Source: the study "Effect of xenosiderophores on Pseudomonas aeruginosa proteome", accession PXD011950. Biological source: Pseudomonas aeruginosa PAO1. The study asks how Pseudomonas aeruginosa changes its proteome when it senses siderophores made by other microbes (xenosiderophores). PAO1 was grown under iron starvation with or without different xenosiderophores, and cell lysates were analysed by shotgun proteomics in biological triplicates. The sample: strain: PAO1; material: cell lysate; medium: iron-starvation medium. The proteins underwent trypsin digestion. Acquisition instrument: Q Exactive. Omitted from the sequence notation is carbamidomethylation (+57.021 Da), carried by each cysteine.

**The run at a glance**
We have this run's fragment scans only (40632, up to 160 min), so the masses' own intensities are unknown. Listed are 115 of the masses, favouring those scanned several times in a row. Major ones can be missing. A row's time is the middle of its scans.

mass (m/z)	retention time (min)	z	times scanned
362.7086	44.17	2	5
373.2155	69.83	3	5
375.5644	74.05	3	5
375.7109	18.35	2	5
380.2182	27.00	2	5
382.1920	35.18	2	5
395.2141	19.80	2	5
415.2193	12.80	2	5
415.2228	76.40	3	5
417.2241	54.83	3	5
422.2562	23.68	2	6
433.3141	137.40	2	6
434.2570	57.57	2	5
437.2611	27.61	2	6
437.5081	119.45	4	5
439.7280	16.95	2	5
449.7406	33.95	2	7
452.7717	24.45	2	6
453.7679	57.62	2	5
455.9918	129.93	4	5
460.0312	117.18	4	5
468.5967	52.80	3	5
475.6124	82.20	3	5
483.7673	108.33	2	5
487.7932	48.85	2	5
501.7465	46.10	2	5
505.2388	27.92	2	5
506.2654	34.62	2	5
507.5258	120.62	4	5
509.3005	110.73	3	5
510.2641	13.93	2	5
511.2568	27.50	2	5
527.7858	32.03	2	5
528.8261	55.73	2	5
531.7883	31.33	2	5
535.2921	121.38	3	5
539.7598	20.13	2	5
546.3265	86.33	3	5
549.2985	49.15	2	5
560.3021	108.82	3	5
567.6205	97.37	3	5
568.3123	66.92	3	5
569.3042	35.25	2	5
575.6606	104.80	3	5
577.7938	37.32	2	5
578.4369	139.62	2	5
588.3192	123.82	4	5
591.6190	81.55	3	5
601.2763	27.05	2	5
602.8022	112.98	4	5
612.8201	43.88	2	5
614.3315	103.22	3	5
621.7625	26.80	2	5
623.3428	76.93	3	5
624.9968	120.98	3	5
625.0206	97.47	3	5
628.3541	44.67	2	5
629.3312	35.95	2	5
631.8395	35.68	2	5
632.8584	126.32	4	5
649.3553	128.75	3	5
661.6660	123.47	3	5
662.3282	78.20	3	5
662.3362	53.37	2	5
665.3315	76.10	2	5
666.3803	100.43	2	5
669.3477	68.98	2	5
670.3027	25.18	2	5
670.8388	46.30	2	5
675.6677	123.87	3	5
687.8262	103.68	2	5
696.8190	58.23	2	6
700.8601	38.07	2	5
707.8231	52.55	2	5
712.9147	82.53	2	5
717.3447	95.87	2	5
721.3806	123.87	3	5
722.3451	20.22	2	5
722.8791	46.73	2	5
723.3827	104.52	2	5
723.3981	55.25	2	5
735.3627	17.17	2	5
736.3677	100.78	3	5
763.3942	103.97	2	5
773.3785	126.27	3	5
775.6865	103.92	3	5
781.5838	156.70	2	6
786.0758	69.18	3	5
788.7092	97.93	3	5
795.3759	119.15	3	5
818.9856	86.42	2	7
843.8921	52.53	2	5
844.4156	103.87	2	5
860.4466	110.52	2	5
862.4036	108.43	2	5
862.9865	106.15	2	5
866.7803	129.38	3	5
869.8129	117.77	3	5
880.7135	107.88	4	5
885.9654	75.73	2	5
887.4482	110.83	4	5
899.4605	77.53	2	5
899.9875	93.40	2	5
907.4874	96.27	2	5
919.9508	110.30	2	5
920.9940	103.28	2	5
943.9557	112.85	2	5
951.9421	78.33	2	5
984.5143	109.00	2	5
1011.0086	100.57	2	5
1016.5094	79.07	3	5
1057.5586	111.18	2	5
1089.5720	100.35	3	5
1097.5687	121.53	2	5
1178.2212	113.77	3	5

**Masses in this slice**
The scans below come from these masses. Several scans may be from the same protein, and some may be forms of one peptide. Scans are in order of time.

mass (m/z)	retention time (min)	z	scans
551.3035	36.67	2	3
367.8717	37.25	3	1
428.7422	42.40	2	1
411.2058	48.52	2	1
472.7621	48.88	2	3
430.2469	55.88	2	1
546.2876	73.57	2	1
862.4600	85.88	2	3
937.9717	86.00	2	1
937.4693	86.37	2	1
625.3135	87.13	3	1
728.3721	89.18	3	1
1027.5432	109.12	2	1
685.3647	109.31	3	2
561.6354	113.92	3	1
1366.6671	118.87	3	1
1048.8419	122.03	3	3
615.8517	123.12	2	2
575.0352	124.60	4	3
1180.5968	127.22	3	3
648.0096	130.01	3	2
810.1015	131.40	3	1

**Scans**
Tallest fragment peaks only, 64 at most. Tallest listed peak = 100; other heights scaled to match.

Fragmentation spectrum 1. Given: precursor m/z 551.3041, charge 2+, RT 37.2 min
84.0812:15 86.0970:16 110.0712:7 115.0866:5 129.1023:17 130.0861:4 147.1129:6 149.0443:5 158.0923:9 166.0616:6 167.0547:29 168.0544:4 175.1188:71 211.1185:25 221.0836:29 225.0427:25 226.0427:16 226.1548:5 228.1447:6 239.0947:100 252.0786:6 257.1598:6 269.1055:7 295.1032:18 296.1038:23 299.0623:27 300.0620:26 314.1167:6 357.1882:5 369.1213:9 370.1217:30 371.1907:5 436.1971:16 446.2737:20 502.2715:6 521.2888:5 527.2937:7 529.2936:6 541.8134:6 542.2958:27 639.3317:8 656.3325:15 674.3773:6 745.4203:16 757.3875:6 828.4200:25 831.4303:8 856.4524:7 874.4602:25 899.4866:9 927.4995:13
Fragment matches: y1 at 175.1188, precursor-H2O 2+ at 542.2958, b2-NH3 at 211.1185, y8 at 874.4602, b8 at 828.4200, y4 at 446.2737, y7 at 745.4203, b6 at 656.3325, b9 at 927.4995, y1-NH3 at 158.0923, b5 at 527.2937, y8-H2O at 856.4524, b7 at 757.3875, y6 at 674.3773, b2 at 228.1447, y2-NH3 at 257.1598, b3 at 357.1882
Call: AREAVETAVR 99%

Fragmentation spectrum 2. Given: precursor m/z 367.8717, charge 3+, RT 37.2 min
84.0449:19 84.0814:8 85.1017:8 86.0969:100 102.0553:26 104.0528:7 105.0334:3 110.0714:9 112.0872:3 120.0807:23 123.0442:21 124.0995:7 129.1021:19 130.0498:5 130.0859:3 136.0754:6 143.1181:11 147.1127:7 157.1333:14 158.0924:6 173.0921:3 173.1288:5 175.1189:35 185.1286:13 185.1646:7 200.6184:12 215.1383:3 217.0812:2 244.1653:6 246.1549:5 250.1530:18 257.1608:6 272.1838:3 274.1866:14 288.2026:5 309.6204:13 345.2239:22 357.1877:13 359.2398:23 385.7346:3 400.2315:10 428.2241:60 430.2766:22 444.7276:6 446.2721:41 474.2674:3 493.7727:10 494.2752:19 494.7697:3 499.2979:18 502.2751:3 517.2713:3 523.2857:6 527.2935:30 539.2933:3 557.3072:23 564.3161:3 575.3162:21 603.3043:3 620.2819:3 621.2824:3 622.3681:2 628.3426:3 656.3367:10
Same neutral mass as scan 1, in a different charge state and at about the same time. Shared peaks include that scan's b3, b5, b6, y1 and y4.
Fragment matches: b4 at 428.2241, y4 at 446.2721, y1 at 175.1189, b5 at 527.2935, imm. E at 102.0553, y5-H2O at 557.3072, y3 at 345.2239, y5 at 575.3162, imm. E-H2O at 84.0449, a5 at 499.2979, y2 at 274.1866, b3 at 357.1877, b6 at 656.3367, a4 at 400.2315, y2-NH3 at 257.1608, y1-NH3 at 158.0924, imm. R-NH3 at 112.0872, a6 at 628.3426
Call: AREAVETAVR 99%

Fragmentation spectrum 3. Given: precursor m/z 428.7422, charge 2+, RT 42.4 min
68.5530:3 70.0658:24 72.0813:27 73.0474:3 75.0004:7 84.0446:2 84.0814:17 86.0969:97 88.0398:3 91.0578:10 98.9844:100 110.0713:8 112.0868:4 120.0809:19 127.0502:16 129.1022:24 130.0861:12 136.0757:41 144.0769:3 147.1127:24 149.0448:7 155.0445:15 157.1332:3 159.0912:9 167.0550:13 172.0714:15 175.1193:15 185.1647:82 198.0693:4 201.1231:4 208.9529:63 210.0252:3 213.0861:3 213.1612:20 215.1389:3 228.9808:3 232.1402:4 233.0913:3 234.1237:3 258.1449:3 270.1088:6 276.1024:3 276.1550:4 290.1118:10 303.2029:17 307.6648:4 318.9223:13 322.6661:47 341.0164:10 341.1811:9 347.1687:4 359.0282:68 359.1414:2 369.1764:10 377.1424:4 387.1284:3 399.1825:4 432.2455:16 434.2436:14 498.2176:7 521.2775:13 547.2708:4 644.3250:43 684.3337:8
Fragment matches: imm. L/I at 86.0969, a2 at 185.1647, y6 2+ at 322.6661, y6 at 644.3250, imm. V at 72.0813, y1 at 147.1127, imm. P at 70.0658, y1-H2O at 129.1022, b2 at 213.1612, imm. K-NH3 at 84.0814, y4 at 432.2455, y1-NH3 at 130.0861, int VPDG at 369.1764, int PDGVE at 498.2176, int PDG at 270.1088, y2 at 276.1550, y5 at 547.2708, y2-H2O at 258.1449, imm. D at 88.0398, imm. E-H2O at 84.0446
Call: IVPDGVEK 99%
Probably mixed in: GNYSMGVK (2+, m/z 428.20): b2 at 172.0714, y3 at 303.2029, y4 at 434.2436, y5 at 521.2775, y6 at 684.3337

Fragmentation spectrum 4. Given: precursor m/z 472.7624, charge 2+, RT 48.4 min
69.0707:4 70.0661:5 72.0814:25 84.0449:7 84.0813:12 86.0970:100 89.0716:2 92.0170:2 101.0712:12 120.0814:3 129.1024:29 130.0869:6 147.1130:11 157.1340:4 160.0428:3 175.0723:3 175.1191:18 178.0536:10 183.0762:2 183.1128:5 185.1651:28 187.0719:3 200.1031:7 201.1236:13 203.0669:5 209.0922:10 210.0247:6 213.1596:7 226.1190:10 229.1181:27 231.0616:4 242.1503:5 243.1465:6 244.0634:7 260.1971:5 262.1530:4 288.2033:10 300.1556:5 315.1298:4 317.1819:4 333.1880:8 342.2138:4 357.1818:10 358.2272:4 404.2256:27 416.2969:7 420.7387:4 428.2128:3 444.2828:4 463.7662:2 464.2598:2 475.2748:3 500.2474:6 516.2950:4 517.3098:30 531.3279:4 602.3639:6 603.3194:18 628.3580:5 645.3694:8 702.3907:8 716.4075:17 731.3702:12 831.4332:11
Fragment matches: imm. L/I at 86.0970, y5 at 517.3098, b2 at 229.1181, y4 at 404.2256, y1 at 175.1191, y7 at 716.4075, a2 at 201.1236, imm. Q at 101.0712, y8 at 831.4332, y6 at 645.3694, y3 at 333.1880, int AQ at 200.1031, imm. Q-NH3 at 84.0449, b3 at 300.1556, int QL at 242.1503, int DAQ at 315.1298, y2 at 262.1530, int DA at 187.0719, b4 at 428.2128
Call: IDAQLAASR 99%

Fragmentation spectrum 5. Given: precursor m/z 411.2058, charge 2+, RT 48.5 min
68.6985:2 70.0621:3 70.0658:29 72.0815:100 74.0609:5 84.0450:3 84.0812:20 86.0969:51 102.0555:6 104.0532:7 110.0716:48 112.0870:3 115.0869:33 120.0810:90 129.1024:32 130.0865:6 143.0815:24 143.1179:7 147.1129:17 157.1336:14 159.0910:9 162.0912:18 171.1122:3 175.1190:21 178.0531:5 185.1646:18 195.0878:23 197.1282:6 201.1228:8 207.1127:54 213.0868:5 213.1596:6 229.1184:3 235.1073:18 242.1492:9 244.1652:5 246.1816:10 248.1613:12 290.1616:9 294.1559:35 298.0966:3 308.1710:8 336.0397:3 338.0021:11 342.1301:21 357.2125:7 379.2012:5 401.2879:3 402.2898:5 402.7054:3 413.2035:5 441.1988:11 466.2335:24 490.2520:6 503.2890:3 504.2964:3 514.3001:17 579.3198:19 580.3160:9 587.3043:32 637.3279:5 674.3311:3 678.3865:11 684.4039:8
Fragment matches: imm. V at 72.0815, imm. F at 120.0810, a2 at 207.1127, y5 2+ at 294.1559, y1-H2O at 129.1024, y5 at 587.3043, imm. P at 70.0658, int PDE at 342.1301, imm. K-NH3 at 84.0812, b2 at 235.1073, y1 at 147.1129, int PDEV at 441.1988, y2 at 246.1816, int EV-CO at 201.1228, y3-H2O at 357.2125, y1-NH3 at 130.0865, imm. E at 102.0555, y4 at 490.2520, int PD at 213.0868, int EV at 229.1184, imm. E-H2O at 84.0450, y6 at 674.3311
Call: FSPDEVK 99%
Probably mixed in: AAVISMTK (2+, m/z 410.73): b2 at 143.0815, b3 at 242.1492, y2 at 248.1613, y3 at 379.2012, y4 at 466.2335, y5 at 579.3198, y6 at 678.3865

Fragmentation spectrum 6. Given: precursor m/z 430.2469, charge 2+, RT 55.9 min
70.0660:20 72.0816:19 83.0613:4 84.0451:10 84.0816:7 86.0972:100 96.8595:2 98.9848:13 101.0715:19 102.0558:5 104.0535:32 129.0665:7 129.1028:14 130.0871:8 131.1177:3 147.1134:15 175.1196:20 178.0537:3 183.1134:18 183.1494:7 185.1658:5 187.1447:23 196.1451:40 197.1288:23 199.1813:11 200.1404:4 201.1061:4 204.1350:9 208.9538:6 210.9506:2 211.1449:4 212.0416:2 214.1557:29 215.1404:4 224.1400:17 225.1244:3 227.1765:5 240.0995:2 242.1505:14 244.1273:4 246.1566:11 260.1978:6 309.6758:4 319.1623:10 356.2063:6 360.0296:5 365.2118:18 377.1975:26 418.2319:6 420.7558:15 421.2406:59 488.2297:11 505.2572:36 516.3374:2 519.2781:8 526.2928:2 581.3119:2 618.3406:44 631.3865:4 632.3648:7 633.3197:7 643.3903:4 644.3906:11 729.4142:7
Fragment matches: imm. L/I at 86.0972, precursor-H2O 2+ at 421.2406, y5 at 618.3406, y4 at 505.2572, imm. M at 104.0535, a2 at 214.1557, y3 at 377.1975, y1 at 175.1196, a1 at 101.0715, b2-H2O at 224.1400, b2 at 242.1505, y4-NH3 at 488.2297, y2 at 246.1566, int II-CO at 199.1813, imm. Q-NH3 at 84.0451, int II at 227.1765, y5 2+ at 309.6758, b2-NH3 at 225.1244
Call: QIIQMAR 98%

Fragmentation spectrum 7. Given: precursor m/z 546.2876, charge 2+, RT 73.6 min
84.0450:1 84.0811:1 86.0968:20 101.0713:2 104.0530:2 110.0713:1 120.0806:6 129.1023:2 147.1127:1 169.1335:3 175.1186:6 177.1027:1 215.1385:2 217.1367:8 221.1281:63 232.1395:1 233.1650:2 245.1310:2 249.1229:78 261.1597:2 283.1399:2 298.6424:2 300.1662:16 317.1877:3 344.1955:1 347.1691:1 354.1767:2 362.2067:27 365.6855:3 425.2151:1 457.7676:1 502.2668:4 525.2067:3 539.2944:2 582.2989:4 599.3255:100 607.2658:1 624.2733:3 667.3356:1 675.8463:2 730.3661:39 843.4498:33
Fragment matches: y6 at 599.3255, b2 at 249.1229, a2 at 221.1281, y7 at 730.3661, y8 at 843.4498, b3 at 362.2067, imm. L/I at 86.0968, y6 2+ at 300.1662, int IM-CO at 217.1367, imm. F at 120.0806, y1 at 175.1186, y6-NH3 at 582.2989, y7 2+ at 365.6855, imm. Q at 101.0713, int PGQ at 283.1399, int FI at 261.1597, imm. M at 104.0530, int IM at 245.1310, int PGQA at 354.1767, int FI-CO at 233.1650, imm. Q-NH3 at 84.0450, int PGQAA at 425.2151, b3-H2O at 344.1955
Call: TFIMPGQAAR 99%

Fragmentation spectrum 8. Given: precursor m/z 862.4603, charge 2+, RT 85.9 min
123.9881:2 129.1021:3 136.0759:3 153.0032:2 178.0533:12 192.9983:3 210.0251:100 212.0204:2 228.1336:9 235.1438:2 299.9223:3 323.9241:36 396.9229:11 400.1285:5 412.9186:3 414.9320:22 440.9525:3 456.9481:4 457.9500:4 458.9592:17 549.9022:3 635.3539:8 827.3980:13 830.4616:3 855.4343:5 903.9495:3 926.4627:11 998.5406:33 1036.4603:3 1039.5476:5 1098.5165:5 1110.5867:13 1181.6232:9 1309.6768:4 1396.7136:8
Fragment matches: y11 at 1110.5867, y8 at 827.3980, y9 at 926.4627, y10 at 1039.5476
Call: WITGRALVLDGGHTVE 90%

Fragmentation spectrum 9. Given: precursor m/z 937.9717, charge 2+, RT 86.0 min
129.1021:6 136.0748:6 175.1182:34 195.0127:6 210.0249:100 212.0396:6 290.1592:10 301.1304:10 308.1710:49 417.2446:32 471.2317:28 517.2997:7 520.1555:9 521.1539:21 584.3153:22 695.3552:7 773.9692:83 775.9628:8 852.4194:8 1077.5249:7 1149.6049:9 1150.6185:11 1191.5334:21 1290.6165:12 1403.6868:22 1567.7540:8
Fragment matches: b3 at 308.1710, b4 at 471.2317, y12 at 1403.6868, b5 at 584.3153, y10 at 1191.5334, y11 at 1290.6165, b3-H2O at 290.1592, y14 2+ at 852.4194, y9 at 1077.5249, y4 at 517.2997, y1-H2O at 129.1021, imm. Y at 136.0748
Call: GLHYLVNNTETDEQLK picked at isotope +1 90%

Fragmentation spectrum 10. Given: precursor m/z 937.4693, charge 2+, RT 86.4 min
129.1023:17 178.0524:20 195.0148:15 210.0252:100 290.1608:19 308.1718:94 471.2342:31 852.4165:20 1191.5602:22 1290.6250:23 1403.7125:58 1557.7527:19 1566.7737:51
Fragment matches: b3 at 308.1718, y12 at 1403.7125, y13 at 1566.7737, b4 at 471.2342, y11 at 1290.6250, y10 at 1191.5602, y14 2+ at 852.4165, b3-H2O at 290.1608, y1-H2O at 129.1023
Call: GLHYLVNNTETDEQLK 90%

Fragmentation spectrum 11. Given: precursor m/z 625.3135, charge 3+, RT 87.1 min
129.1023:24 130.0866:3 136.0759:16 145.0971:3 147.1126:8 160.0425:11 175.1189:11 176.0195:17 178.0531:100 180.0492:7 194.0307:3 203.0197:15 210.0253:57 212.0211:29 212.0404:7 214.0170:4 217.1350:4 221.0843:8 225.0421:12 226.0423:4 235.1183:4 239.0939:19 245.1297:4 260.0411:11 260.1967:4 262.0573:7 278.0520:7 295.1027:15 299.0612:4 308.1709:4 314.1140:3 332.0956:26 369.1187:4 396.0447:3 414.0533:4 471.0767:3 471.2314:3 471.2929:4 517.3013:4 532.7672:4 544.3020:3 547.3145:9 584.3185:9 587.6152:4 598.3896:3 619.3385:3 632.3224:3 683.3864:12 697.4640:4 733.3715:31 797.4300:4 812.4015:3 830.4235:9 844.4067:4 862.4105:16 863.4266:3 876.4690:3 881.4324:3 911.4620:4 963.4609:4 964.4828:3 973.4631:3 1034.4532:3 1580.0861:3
Fragment matches: y6 at 733.3715, y1-H2O at 129.1023, y7 at 862.4105, imm. Y at 136.0759, b6 at 683.3864, b5 at 584.3185, y1 at 147.1126, b3 at 308.1709, b7 at 797.4300, y4 at 517.3013, y7-H2O at 844.4067, y2 at 260.1967, y8 at 963.4609, b4 at 471.2314, y5 at 632.3224, y1-NH3 at 130.0866
Call: GLHYLVNNTETDEQLK 99%

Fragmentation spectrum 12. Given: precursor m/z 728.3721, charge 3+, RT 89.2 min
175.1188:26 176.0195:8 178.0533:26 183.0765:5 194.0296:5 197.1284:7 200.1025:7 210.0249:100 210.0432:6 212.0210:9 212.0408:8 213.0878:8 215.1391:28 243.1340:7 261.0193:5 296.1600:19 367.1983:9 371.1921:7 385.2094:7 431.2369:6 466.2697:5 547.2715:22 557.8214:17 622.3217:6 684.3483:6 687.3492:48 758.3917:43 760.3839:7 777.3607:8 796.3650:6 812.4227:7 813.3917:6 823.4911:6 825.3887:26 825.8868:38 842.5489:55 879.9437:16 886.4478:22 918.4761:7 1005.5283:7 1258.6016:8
Fragment matches: y6 at 687.3492, y7 at 758.3917, a2 at 215.1391, y1 at 175.1188, y8 at 886.4478, b3-H2O at 296.1600, b4-H2O at 367.1983, int AGA at 200.1025, int AAVE at 371.1921, b4 at 385.2094, b2 at 243.1340, b8 at 812.4227, y3 at 431.2369, b7 at 684.3483, b5-H2O at 466.2697
Call: EIAAVEAQLADNAQAGAQQQR picked at isotope +1 85%

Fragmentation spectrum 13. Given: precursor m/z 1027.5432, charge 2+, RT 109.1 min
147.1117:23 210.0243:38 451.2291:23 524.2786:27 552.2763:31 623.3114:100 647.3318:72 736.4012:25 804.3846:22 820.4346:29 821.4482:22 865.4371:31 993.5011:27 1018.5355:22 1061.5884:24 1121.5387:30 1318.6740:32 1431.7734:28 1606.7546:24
Fragment matches: b6 at 623.3114, y6 at 647.3318, y12 at 1318.6740, b5 at 552.2763, b8 at 865.4371, y15 2+ at 820.4346, y13 at 1431.7734, a5 at 524.2786, b9 at 993.5011, b7 at 736.4012, y10 at 1061.5884, int LAEH at 451.2291, y1 at 147.1117, precursor-H2O 2+ at 1018.5355
Call: TLAEHALEQTSLISNDAIK 90%

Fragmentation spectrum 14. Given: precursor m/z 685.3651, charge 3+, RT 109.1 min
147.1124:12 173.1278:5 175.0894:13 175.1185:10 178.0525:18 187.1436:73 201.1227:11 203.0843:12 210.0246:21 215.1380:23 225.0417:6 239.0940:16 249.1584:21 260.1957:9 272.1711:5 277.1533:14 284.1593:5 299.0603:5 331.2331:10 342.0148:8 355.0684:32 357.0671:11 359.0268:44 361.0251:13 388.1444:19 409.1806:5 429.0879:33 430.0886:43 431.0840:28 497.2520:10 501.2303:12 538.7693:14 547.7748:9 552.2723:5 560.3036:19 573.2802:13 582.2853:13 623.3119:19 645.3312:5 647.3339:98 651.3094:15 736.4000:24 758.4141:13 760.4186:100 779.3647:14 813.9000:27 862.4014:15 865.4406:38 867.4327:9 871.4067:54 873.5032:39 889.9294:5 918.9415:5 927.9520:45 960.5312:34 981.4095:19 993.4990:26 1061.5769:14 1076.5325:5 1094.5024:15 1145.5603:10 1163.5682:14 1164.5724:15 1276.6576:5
Same neutral mass as scan 13, in a different charge state and at about the same time. Shared peaks include scan 13's b5, b6, b7, b8, b9, y1, y6 and y10.
Fragment matches: y7 at 760.4186, y6 at 647.3339, a2 at 187.1436, y8 at 873.5032, b8 at 865.4406, y9 at 960.5312, b9 at 993.4990, b7 at 736.4000, b2 at 215.1380, y5 at 560.3036, int SNDA at 388.1444, b6 at 623.3119, b11-H2O iso1 at 1164.5724, b10-H2O 2+ at 538.7693, b11-H2O at 1163.5682, y10 at 1061.5769, b11-H2O 2+ at 582.2853, y1 at 147.1124, int SL at 201.1227, y3 at 331.2331, b9 2+ at 497.2520, b10 2+ at 547.7748, y2 at 260.1957, int AEHA at 409.1806, int SL-CO at 173.1278, b12-H2O at 1276.6576, b5 at 552.2723, b10-H2O at 1076.5325
Call: TLAEHALEQTSLISNDAIK 99%

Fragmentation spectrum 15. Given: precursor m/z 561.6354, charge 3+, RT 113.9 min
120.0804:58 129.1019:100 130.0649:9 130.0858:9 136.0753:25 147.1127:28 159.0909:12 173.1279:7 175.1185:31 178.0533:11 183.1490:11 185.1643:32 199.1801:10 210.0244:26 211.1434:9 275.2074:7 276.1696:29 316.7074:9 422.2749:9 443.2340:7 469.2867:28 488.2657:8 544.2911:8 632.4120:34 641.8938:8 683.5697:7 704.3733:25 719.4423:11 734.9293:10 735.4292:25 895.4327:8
Fragment matches: y1-H2O at 129.1019, imm. F at 120.0804, y5 at 632.4120, b2 at 276.1696, y1 at 147.1127, imm. W at 159.0909, y6 at 719.4423, y1-NH3 at 130.0858, y3 at 422.2749, y5 2+ at 316.7074, y2 at 275.2074
Call: FKGTTWDQSPIFKK 90%

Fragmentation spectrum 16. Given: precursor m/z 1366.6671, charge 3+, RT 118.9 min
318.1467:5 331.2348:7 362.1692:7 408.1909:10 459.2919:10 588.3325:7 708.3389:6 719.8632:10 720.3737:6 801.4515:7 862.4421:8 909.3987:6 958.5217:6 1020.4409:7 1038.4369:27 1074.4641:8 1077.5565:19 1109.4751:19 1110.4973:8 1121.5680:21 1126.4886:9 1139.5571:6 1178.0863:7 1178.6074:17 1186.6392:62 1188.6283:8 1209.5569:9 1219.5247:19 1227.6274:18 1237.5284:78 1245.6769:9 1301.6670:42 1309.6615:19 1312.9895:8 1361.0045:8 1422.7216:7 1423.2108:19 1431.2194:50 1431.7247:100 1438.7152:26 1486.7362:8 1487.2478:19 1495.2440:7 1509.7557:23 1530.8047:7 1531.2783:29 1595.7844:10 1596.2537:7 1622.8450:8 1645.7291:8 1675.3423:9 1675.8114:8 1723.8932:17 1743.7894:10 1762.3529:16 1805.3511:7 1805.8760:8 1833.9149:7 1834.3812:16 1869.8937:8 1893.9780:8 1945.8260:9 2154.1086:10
Fragment matches: y26 2+ iso1 at 1431.7247, b13 at 1237.5284, y11 at 1186.6392, y26 2+ at 1431.2194, y12 at 1301.6670, b11 at 1038.4369, y13 at 1438.7152, y14 at 1509.7557, b12 at 1109.4751, b13-H2O at 1219.5247, y27-NH3 2+ iso1 at 1487.2478, y20 2+ at 1077.5565, y23 2+ at 1227.6274, y16 at 1723.8932, y20 at 2154.1086, y13 2+ at 719.8632, y4 at 459.2919, b17 at 1743.7894, int PFY at 408.1909, y16 2+ at 862.4421, y27-NH3 2+ at 1486.7362, y15 at 1622.8450, y18 at 1893.9780, y5 at 588.3325, b3 at 362.1692, y26-NH3 2+ at 1422.7216, y7 at 801.4515, y3 at 331.2348, y27 2+ at 1495.2440, y22 2+ at 1178.0863, b10 at 909.3987
Call: YPTAGSSSSAEAQPFYVNSPYGITLAHN[Deamidated]GNLTNVEQLAK 98%

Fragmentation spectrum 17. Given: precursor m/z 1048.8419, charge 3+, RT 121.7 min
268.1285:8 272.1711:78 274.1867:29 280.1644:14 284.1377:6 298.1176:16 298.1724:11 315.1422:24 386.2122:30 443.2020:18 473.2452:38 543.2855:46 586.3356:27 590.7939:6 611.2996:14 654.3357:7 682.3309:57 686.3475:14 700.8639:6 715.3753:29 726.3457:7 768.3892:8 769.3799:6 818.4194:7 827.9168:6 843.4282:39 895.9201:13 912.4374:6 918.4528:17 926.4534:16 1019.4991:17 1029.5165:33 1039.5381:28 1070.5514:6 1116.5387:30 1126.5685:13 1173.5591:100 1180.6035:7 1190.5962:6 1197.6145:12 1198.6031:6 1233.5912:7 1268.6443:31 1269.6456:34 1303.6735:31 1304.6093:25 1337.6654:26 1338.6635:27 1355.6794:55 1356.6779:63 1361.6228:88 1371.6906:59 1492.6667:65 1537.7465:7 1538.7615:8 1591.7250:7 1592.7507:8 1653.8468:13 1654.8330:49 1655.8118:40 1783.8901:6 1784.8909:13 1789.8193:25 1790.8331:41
Fragment matches: y10 at 1173.5591, y12 at 1361.6228, y2 at 272.1711, y13 at 1492.6667, b14 iso1 at 1356.6779, b7 at 682.3309, b14 at 1355.6794, y16 iso1 at 1790.8331, y7 at 843.4282, y4 at 473.2452, b13 iso1 at 1269.6456, y8 at 1029.5165, b13 at 1268.6443, y9 at 1116.5387, y3 at 386.2122, y6 at 715.3753, b10 at 1039.5381, y5 at 586.3356, b14-H2O iso1 at 1338.6635, b14-H2O at 1337.6654, y16 at 1789.8193, y11 at 1304.6093, int WQ at 315.1422, b9 at 926.4534, b6 at 611.2996, b11 at 1126.5685, b18 iso1 at 1784.8909, b12 at 1197.6145, b16-H2O 2+ at 768.3892, y14 at 1591.7250, a7 at 654.3357, b18 at 1783.8901
Call: ISAAMHAPFISAASPTVMGMGSWQELSNPR 99%

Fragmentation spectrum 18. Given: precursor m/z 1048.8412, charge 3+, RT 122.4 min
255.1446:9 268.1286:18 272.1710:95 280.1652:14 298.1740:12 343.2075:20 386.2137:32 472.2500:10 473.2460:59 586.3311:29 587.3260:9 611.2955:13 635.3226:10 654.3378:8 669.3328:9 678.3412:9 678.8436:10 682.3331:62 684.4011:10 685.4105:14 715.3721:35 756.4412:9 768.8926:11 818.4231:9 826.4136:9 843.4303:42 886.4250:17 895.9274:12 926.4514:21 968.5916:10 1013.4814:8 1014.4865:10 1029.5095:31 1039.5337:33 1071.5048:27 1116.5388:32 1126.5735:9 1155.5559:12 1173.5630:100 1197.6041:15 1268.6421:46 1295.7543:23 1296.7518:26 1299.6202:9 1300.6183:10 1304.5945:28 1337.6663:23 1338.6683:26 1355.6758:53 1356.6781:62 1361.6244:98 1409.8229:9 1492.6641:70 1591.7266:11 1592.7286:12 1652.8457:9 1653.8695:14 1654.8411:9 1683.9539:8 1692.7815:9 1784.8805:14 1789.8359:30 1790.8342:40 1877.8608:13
Same precursor as scan 17. The peaks in common include scan 17's y8, y9, y10, y11, y12, y13, y14 and y16.
Fragment matches: y10 at 1173.5630, y12 at 1361.6244, y2 at 272.1710, y13 at 1492.6641, b14 iso1 at 1356.6781, b7 at 682.3331, y4 at 473.2460, b14 at 1355.6758, b13 at 1268.6421, y7 at 843.4303, y16 iso1 at 1790.8342, y6 at 715.3721, b10 at 1039.5337, y3 at 386.2137, y9 at 1116.5388, y8 at 1029.5095, y16 at 1789.8359, y5 at 586.3311, y11 at 1304.5945, b14-H2O iso1 at 1338.6683, b14-H2O at 1337.6663, b9 at 926.4514, b12 at 1197.6041, int PTV-H2O at 280.1652, b6 at 611.2955, y10-H2O at 1155.5559, y14 iso1 at 1592.7286, int PTV at 298.1740, y14 at 1591.7266, b14 2+ iso1 at 678.8436, b14 2+ at 678.3412, b11 at 1126.5735, b17 at 1652.8457, b14-H2O 2+ at 669.3328, y15 at 1692.7815, y2-NH3 at 255.1446, a7 at 654.3378
Call: ISAAMHAPFISAASPTVMGMGSWQELSNPR 99%

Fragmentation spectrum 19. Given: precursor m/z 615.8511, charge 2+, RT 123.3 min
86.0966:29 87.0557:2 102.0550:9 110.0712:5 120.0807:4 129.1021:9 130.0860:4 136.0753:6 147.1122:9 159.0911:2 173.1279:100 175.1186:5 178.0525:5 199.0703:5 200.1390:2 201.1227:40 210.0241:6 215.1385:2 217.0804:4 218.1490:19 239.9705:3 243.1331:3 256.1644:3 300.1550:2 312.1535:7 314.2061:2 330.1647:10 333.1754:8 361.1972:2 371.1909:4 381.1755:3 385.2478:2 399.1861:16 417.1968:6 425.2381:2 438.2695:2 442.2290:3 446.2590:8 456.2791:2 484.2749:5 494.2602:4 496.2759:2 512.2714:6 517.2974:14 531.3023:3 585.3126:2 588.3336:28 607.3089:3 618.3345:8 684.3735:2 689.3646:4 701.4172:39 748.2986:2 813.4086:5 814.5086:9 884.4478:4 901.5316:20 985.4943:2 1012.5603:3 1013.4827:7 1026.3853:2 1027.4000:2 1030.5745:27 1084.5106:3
Fragment matches: a2 at 173.1279, b2 at 201.1227, y7 at 701.4172, imm. L/I at 86.0966, y6 at 588.3336, y10 at 1030.5745, y9 at 901.5316, y2 at 218.1490, b4-H2O at 399.1861, y5 at 517.2974, b3 at 330.1647, imm. E at 102.0550, y1-H2O at 129.1021, y1 at 147.1122, y3 at 333.1754, y4 at 446.2590, b3-H2O at 312.1535, b4 at 417.1968, b5-H2O at 512.2714, int ES-H2O at 199.0703, int AALD at 371.1909, y1-NH3 at 130.0860, int ES at 217.0804, int IAA at 256.1644, y10-H2O at 1012.5603, int IE at 243.1331, y2-H2O at 200.1390, int ALD at 300.1550, int IE-CO at 215.1385, int SII at 314.2061
Call: SIESIIAALDAK 50%; or SIESIIAAIDAK 50%
These differ only by I and L, which have the same mass.

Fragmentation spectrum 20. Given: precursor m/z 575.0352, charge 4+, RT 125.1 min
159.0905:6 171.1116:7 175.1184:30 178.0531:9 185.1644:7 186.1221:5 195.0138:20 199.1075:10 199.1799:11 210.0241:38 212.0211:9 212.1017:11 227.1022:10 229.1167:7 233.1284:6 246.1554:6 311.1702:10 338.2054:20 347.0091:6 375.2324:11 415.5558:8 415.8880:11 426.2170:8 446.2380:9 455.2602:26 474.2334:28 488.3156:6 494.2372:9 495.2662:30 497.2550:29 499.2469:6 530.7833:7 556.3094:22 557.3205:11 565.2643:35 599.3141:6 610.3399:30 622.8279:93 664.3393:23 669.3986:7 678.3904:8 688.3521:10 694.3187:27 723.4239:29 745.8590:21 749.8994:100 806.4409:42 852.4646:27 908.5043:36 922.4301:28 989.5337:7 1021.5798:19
Fragment matches: y11 2+ at 622.8279, y1 at 175.1184, y5 at 610.3399, y8 2+ at 495.2662, y4 at 497.2550, y6 at 723.4239, b8 at 922.4301, b4 at 474.2334, b6 at 694.3187, y7 at 852.4646, y13 2+ at 745.8590, int PN at 212.1017, y11 3+ iso1 at 415.8880, int PNV at 311.1702, y12 2+ at 688.3521, a4 at 446.2380, y11 3+ at 415.5558, y3 at 426.2170, y8 at 989.5337, int ID at 229.1167, y9 2+ at 530.7833, int GI at 171.1116, a2 at 233.1284
Call: YPNVYGIDMPSAHELIAHNR 99%

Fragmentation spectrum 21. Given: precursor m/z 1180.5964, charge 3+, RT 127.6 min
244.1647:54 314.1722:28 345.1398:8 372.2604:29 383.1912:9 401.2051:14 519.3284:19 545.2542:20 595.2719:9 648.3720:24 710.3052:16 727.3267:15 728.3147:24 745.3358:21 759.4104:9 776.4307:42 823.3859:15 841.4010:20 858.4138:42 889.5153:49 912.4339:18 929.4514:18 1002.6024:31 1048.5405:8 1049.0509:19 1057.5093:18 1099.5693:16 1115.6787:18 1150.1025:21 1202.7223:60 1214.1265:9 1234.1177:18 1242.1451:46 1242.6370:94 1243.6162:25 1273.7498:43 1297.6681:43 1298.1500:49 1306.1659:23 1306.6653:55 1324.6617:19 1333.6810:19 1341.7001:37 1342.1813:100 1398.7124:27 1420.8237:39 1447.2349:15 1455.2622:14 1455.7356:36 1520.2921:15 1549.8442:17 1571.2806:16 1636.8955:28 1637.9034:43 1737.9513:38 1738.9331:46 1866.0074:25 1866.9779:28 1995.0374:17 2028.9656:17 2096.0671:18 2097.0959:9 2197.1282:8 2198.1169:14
Fragment matches: y22 2+ iso1 at 1242.6370, y10 at 1202.7223, y23 2+ iso1 at 1306.6653, y2 at 244.1647, y7 at 889.5153, y22 2+ at 1242.1451, y11 at 1273.7498, y14 iso1 at 1637.9034, y23-NH3 2+ at 1297.6681, y6 at 776.4307, b8 at 858.4138, y12 at 1420.8237, y15 at 1737.9513, y24 2+ at 1341.7001, y8 at 1002.6024, y3 at 372.2604, y14 at 1636.8955, b3 at 314.1722, y16 at 1866.0074, y5 at 648.3720, b7-NH3 at 728.3147, y23 2+ at 1306.1659, b7 at 745.3358, b8-NH3 at 841.4010, y4 at 519.3284, y18 2+ iso1 at 1049.0509, b9-NH3 at 912.4339, y9 at 1115.6787, y18 at 2096.0671, b9 at 929.4514, b10 at 1057.5093, y17 at 1995.0374, y13 at 1549.8442, b7-H2O at 727.3267, y19 iso1 at 2198.1169, b4 at 401.2051, y26 2+ at 1455.2622, y6-NH3 at 759.4104, b4-H2O at 383.1912, int TEN at 345.1398, y18 2+ at 1048.5405, y19 at 2197.1282
Call: AELSTENLAQGQTTTEQTSEFASLLLQEFKPK 99%

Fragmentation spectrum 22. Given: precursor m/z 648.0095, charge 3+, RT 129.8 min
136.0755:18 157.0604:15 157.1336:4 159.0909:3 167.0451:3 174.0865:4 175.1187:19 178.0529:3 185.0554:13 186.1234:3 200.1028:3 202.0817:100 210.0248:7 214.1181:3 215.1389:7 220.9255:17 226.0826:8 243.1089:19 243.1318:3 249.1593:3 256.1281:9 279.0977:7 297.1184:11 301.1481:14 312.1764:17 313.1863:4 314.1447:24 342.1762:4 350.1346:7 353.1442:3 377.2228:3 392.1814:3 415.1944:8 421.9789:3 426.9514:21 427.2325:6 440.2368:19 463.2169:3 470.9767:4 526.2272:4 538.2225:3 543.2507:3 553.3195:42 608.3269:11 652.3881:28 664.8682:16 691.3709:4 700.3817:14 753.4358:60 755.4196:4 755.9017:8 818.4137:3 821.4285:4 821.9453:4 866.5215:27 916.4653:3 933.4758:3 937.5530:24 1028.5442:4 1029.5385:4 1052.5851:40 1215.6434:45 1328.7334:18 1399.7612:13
Fragment matches: b2 at 202.0817, y6 at 753.4358, y10 at 1215.6434, y4 at 553.3195, y9 at 1052.5851, y5 at 652.3881, y7 at 866.5215, y8 at 937.5530, int NQA at 314.1447, y3 at 440.2368, y1 at 175.1187, int NQ at 243.1089, y11 at 1328.7334, imm. Y at 136.0755, y2 at 312.1764, y11 2+ at 664.8682, b3 at 301.1481, y12 2+ at 700.3817, y12 at 1399.7612, b2-NH3 at 185.0554, y10 2+ at 608.3269, y13-NH3 2+ at 755.9017, b4 at 415.1944, int LT at 215.1389, int YD at 279.0977, int YDA at 350.1346, int NQAL at 427.2325, y13-H2O 2+ at 755.4196, y14 2+ at 821.4285, b5-NH3 at 526.2272, a2 at 174.0865, y12-H2O 2+ at 691.3709, int VNQ at 342.1762, int QAL at 313.1863, int LYD at 392.1814, int QA at 200.1028, b5 at 543.2507, int NV-CO at 186.1234, int NV at 214.1181, int ALYD at 463.2169, y6 2+ at 377.2228
Call: SNVNQALYDALTVLQHR 99%

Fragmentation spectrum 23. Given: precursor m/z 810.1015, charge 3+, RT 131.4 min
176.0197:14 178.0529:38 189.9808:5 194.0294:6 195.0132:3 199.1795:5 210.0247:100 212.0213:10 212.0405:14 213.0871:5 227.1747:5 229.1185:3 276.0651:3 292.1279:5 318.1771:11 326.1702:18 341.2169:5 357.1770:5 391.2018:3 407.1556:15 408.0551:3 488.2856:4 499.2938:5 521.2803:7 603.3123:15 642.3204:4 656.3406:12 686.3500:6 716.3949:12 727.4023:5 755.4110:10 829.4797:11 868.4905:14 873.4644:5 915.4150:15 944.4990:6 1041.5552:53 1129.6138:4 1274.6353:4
Fragment matches: y11 at 1041.5552, int DLP at 326.1702, y7 at 603.3123, int YQD at 407.1556, b8 at 868.4905, b6 at 656.3406, y8 at 716.3949, y9 at 829.4797, y4 at 318.1771, y11 2+ at 521.2803, y10 at 944.4990, b2 at 227.1747, a2 at 199.1795, int QDL at 357.1770, b11 at 1274.6353, y6 at 488.2856
Call: LIGADWLVYQDLPDLIDAVGGGK 90%

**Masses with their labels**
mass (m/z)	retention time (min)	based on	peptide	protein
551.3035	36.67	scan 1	AREAVETAVR	tssC1
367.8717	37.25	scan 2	AREAVETAVR	tssC1
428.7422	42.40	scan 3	IVPDGVEK	DUF4349 domain-containing protein (Q9HYC6)
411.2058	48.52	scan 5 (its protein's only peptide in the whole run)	FSPDEVK	htpX (rests on one peptide)
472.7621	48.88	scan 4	IDAQLAASR	DUF4349 domain-containing protein (Q9HYC6)
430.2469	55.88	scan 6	QIIQMAR	purF
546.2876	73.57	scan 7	TFIMPGQAAR	purF
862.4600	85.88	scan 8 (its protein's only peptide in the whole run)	WITGRALVLDGGHTVE	SDR family oxidoreductase (A0A6A9K7V0) (rests on one peptide)
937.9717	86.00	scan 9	GLHYLVNNTETDEQLK picked at isotope +1	tssC1
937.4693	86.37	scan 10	GLHYLVNNTETDEQLK	tssC1
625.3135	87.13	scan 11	GLHYLVNNTETDEQLK	tssC1
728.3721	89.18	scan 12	EIAAVEAQLADNAQAGAQQQR picked at isotope +1	DUF4349 domain-containing protein (Q9HYC6)
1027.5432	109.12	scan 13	TLAEHALEQTSLISNDAIK	tssC1
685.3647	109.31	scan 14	TLAEHALEQTSLISNDAIK	tssC1
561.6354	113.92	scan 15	FKGTTWDQSPIFKK	tssC1
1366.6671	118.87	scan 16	YPTAGSSSSAEAQPFYVNSPYGITLAHN[Deamidated]GNLTNVEQLAK	purF
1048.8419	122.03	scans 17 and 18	ISAAMHAPFISAASPTVMGMGSWQELSNPR	tssC1
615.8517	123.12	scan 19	SIESIIAALDAK (I or L uncertain)	tssC1
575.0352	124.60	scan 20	YPNVYGIDMPSAHELIAHNR	purF
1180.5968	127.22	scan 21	AELSTENLAQGQTTTEQTSEFASLLLQEFKPK	tssC1
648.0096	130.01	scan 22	SNVNQALYDALTVLQHR	purF
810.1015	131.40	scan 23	LIGADWLVYQDLPDLIDAVGGGK	purF

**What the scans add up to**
- Scans 1, 2, 9, 10, 11, 13, 14, 15, 17, 18, 19 and 21: 7 peptides of Type VI secretion system sheath protein TssC1 (tssC1, Q9I748). These scans cover residues 2-33, 37-77, 100-115, 133-146 and 185-214 of its 498 residues.
- Scans 3, 4 and 12: 3 peptides of DUF4349 domain-containing protein (PA3483, Q9HYC6). These scans cover residues 58-66, 98-105 and 167-187 of its 266 residues.
- Scans 6, 7, 16, 20, 22 and 23: 6 peptides of Amidophosphoribosyltransferase (purF, Q51342). These scans cover residues 11-27, 74-112, 332-341, 376-382, 400-419 and 427-449 of its 501 residues.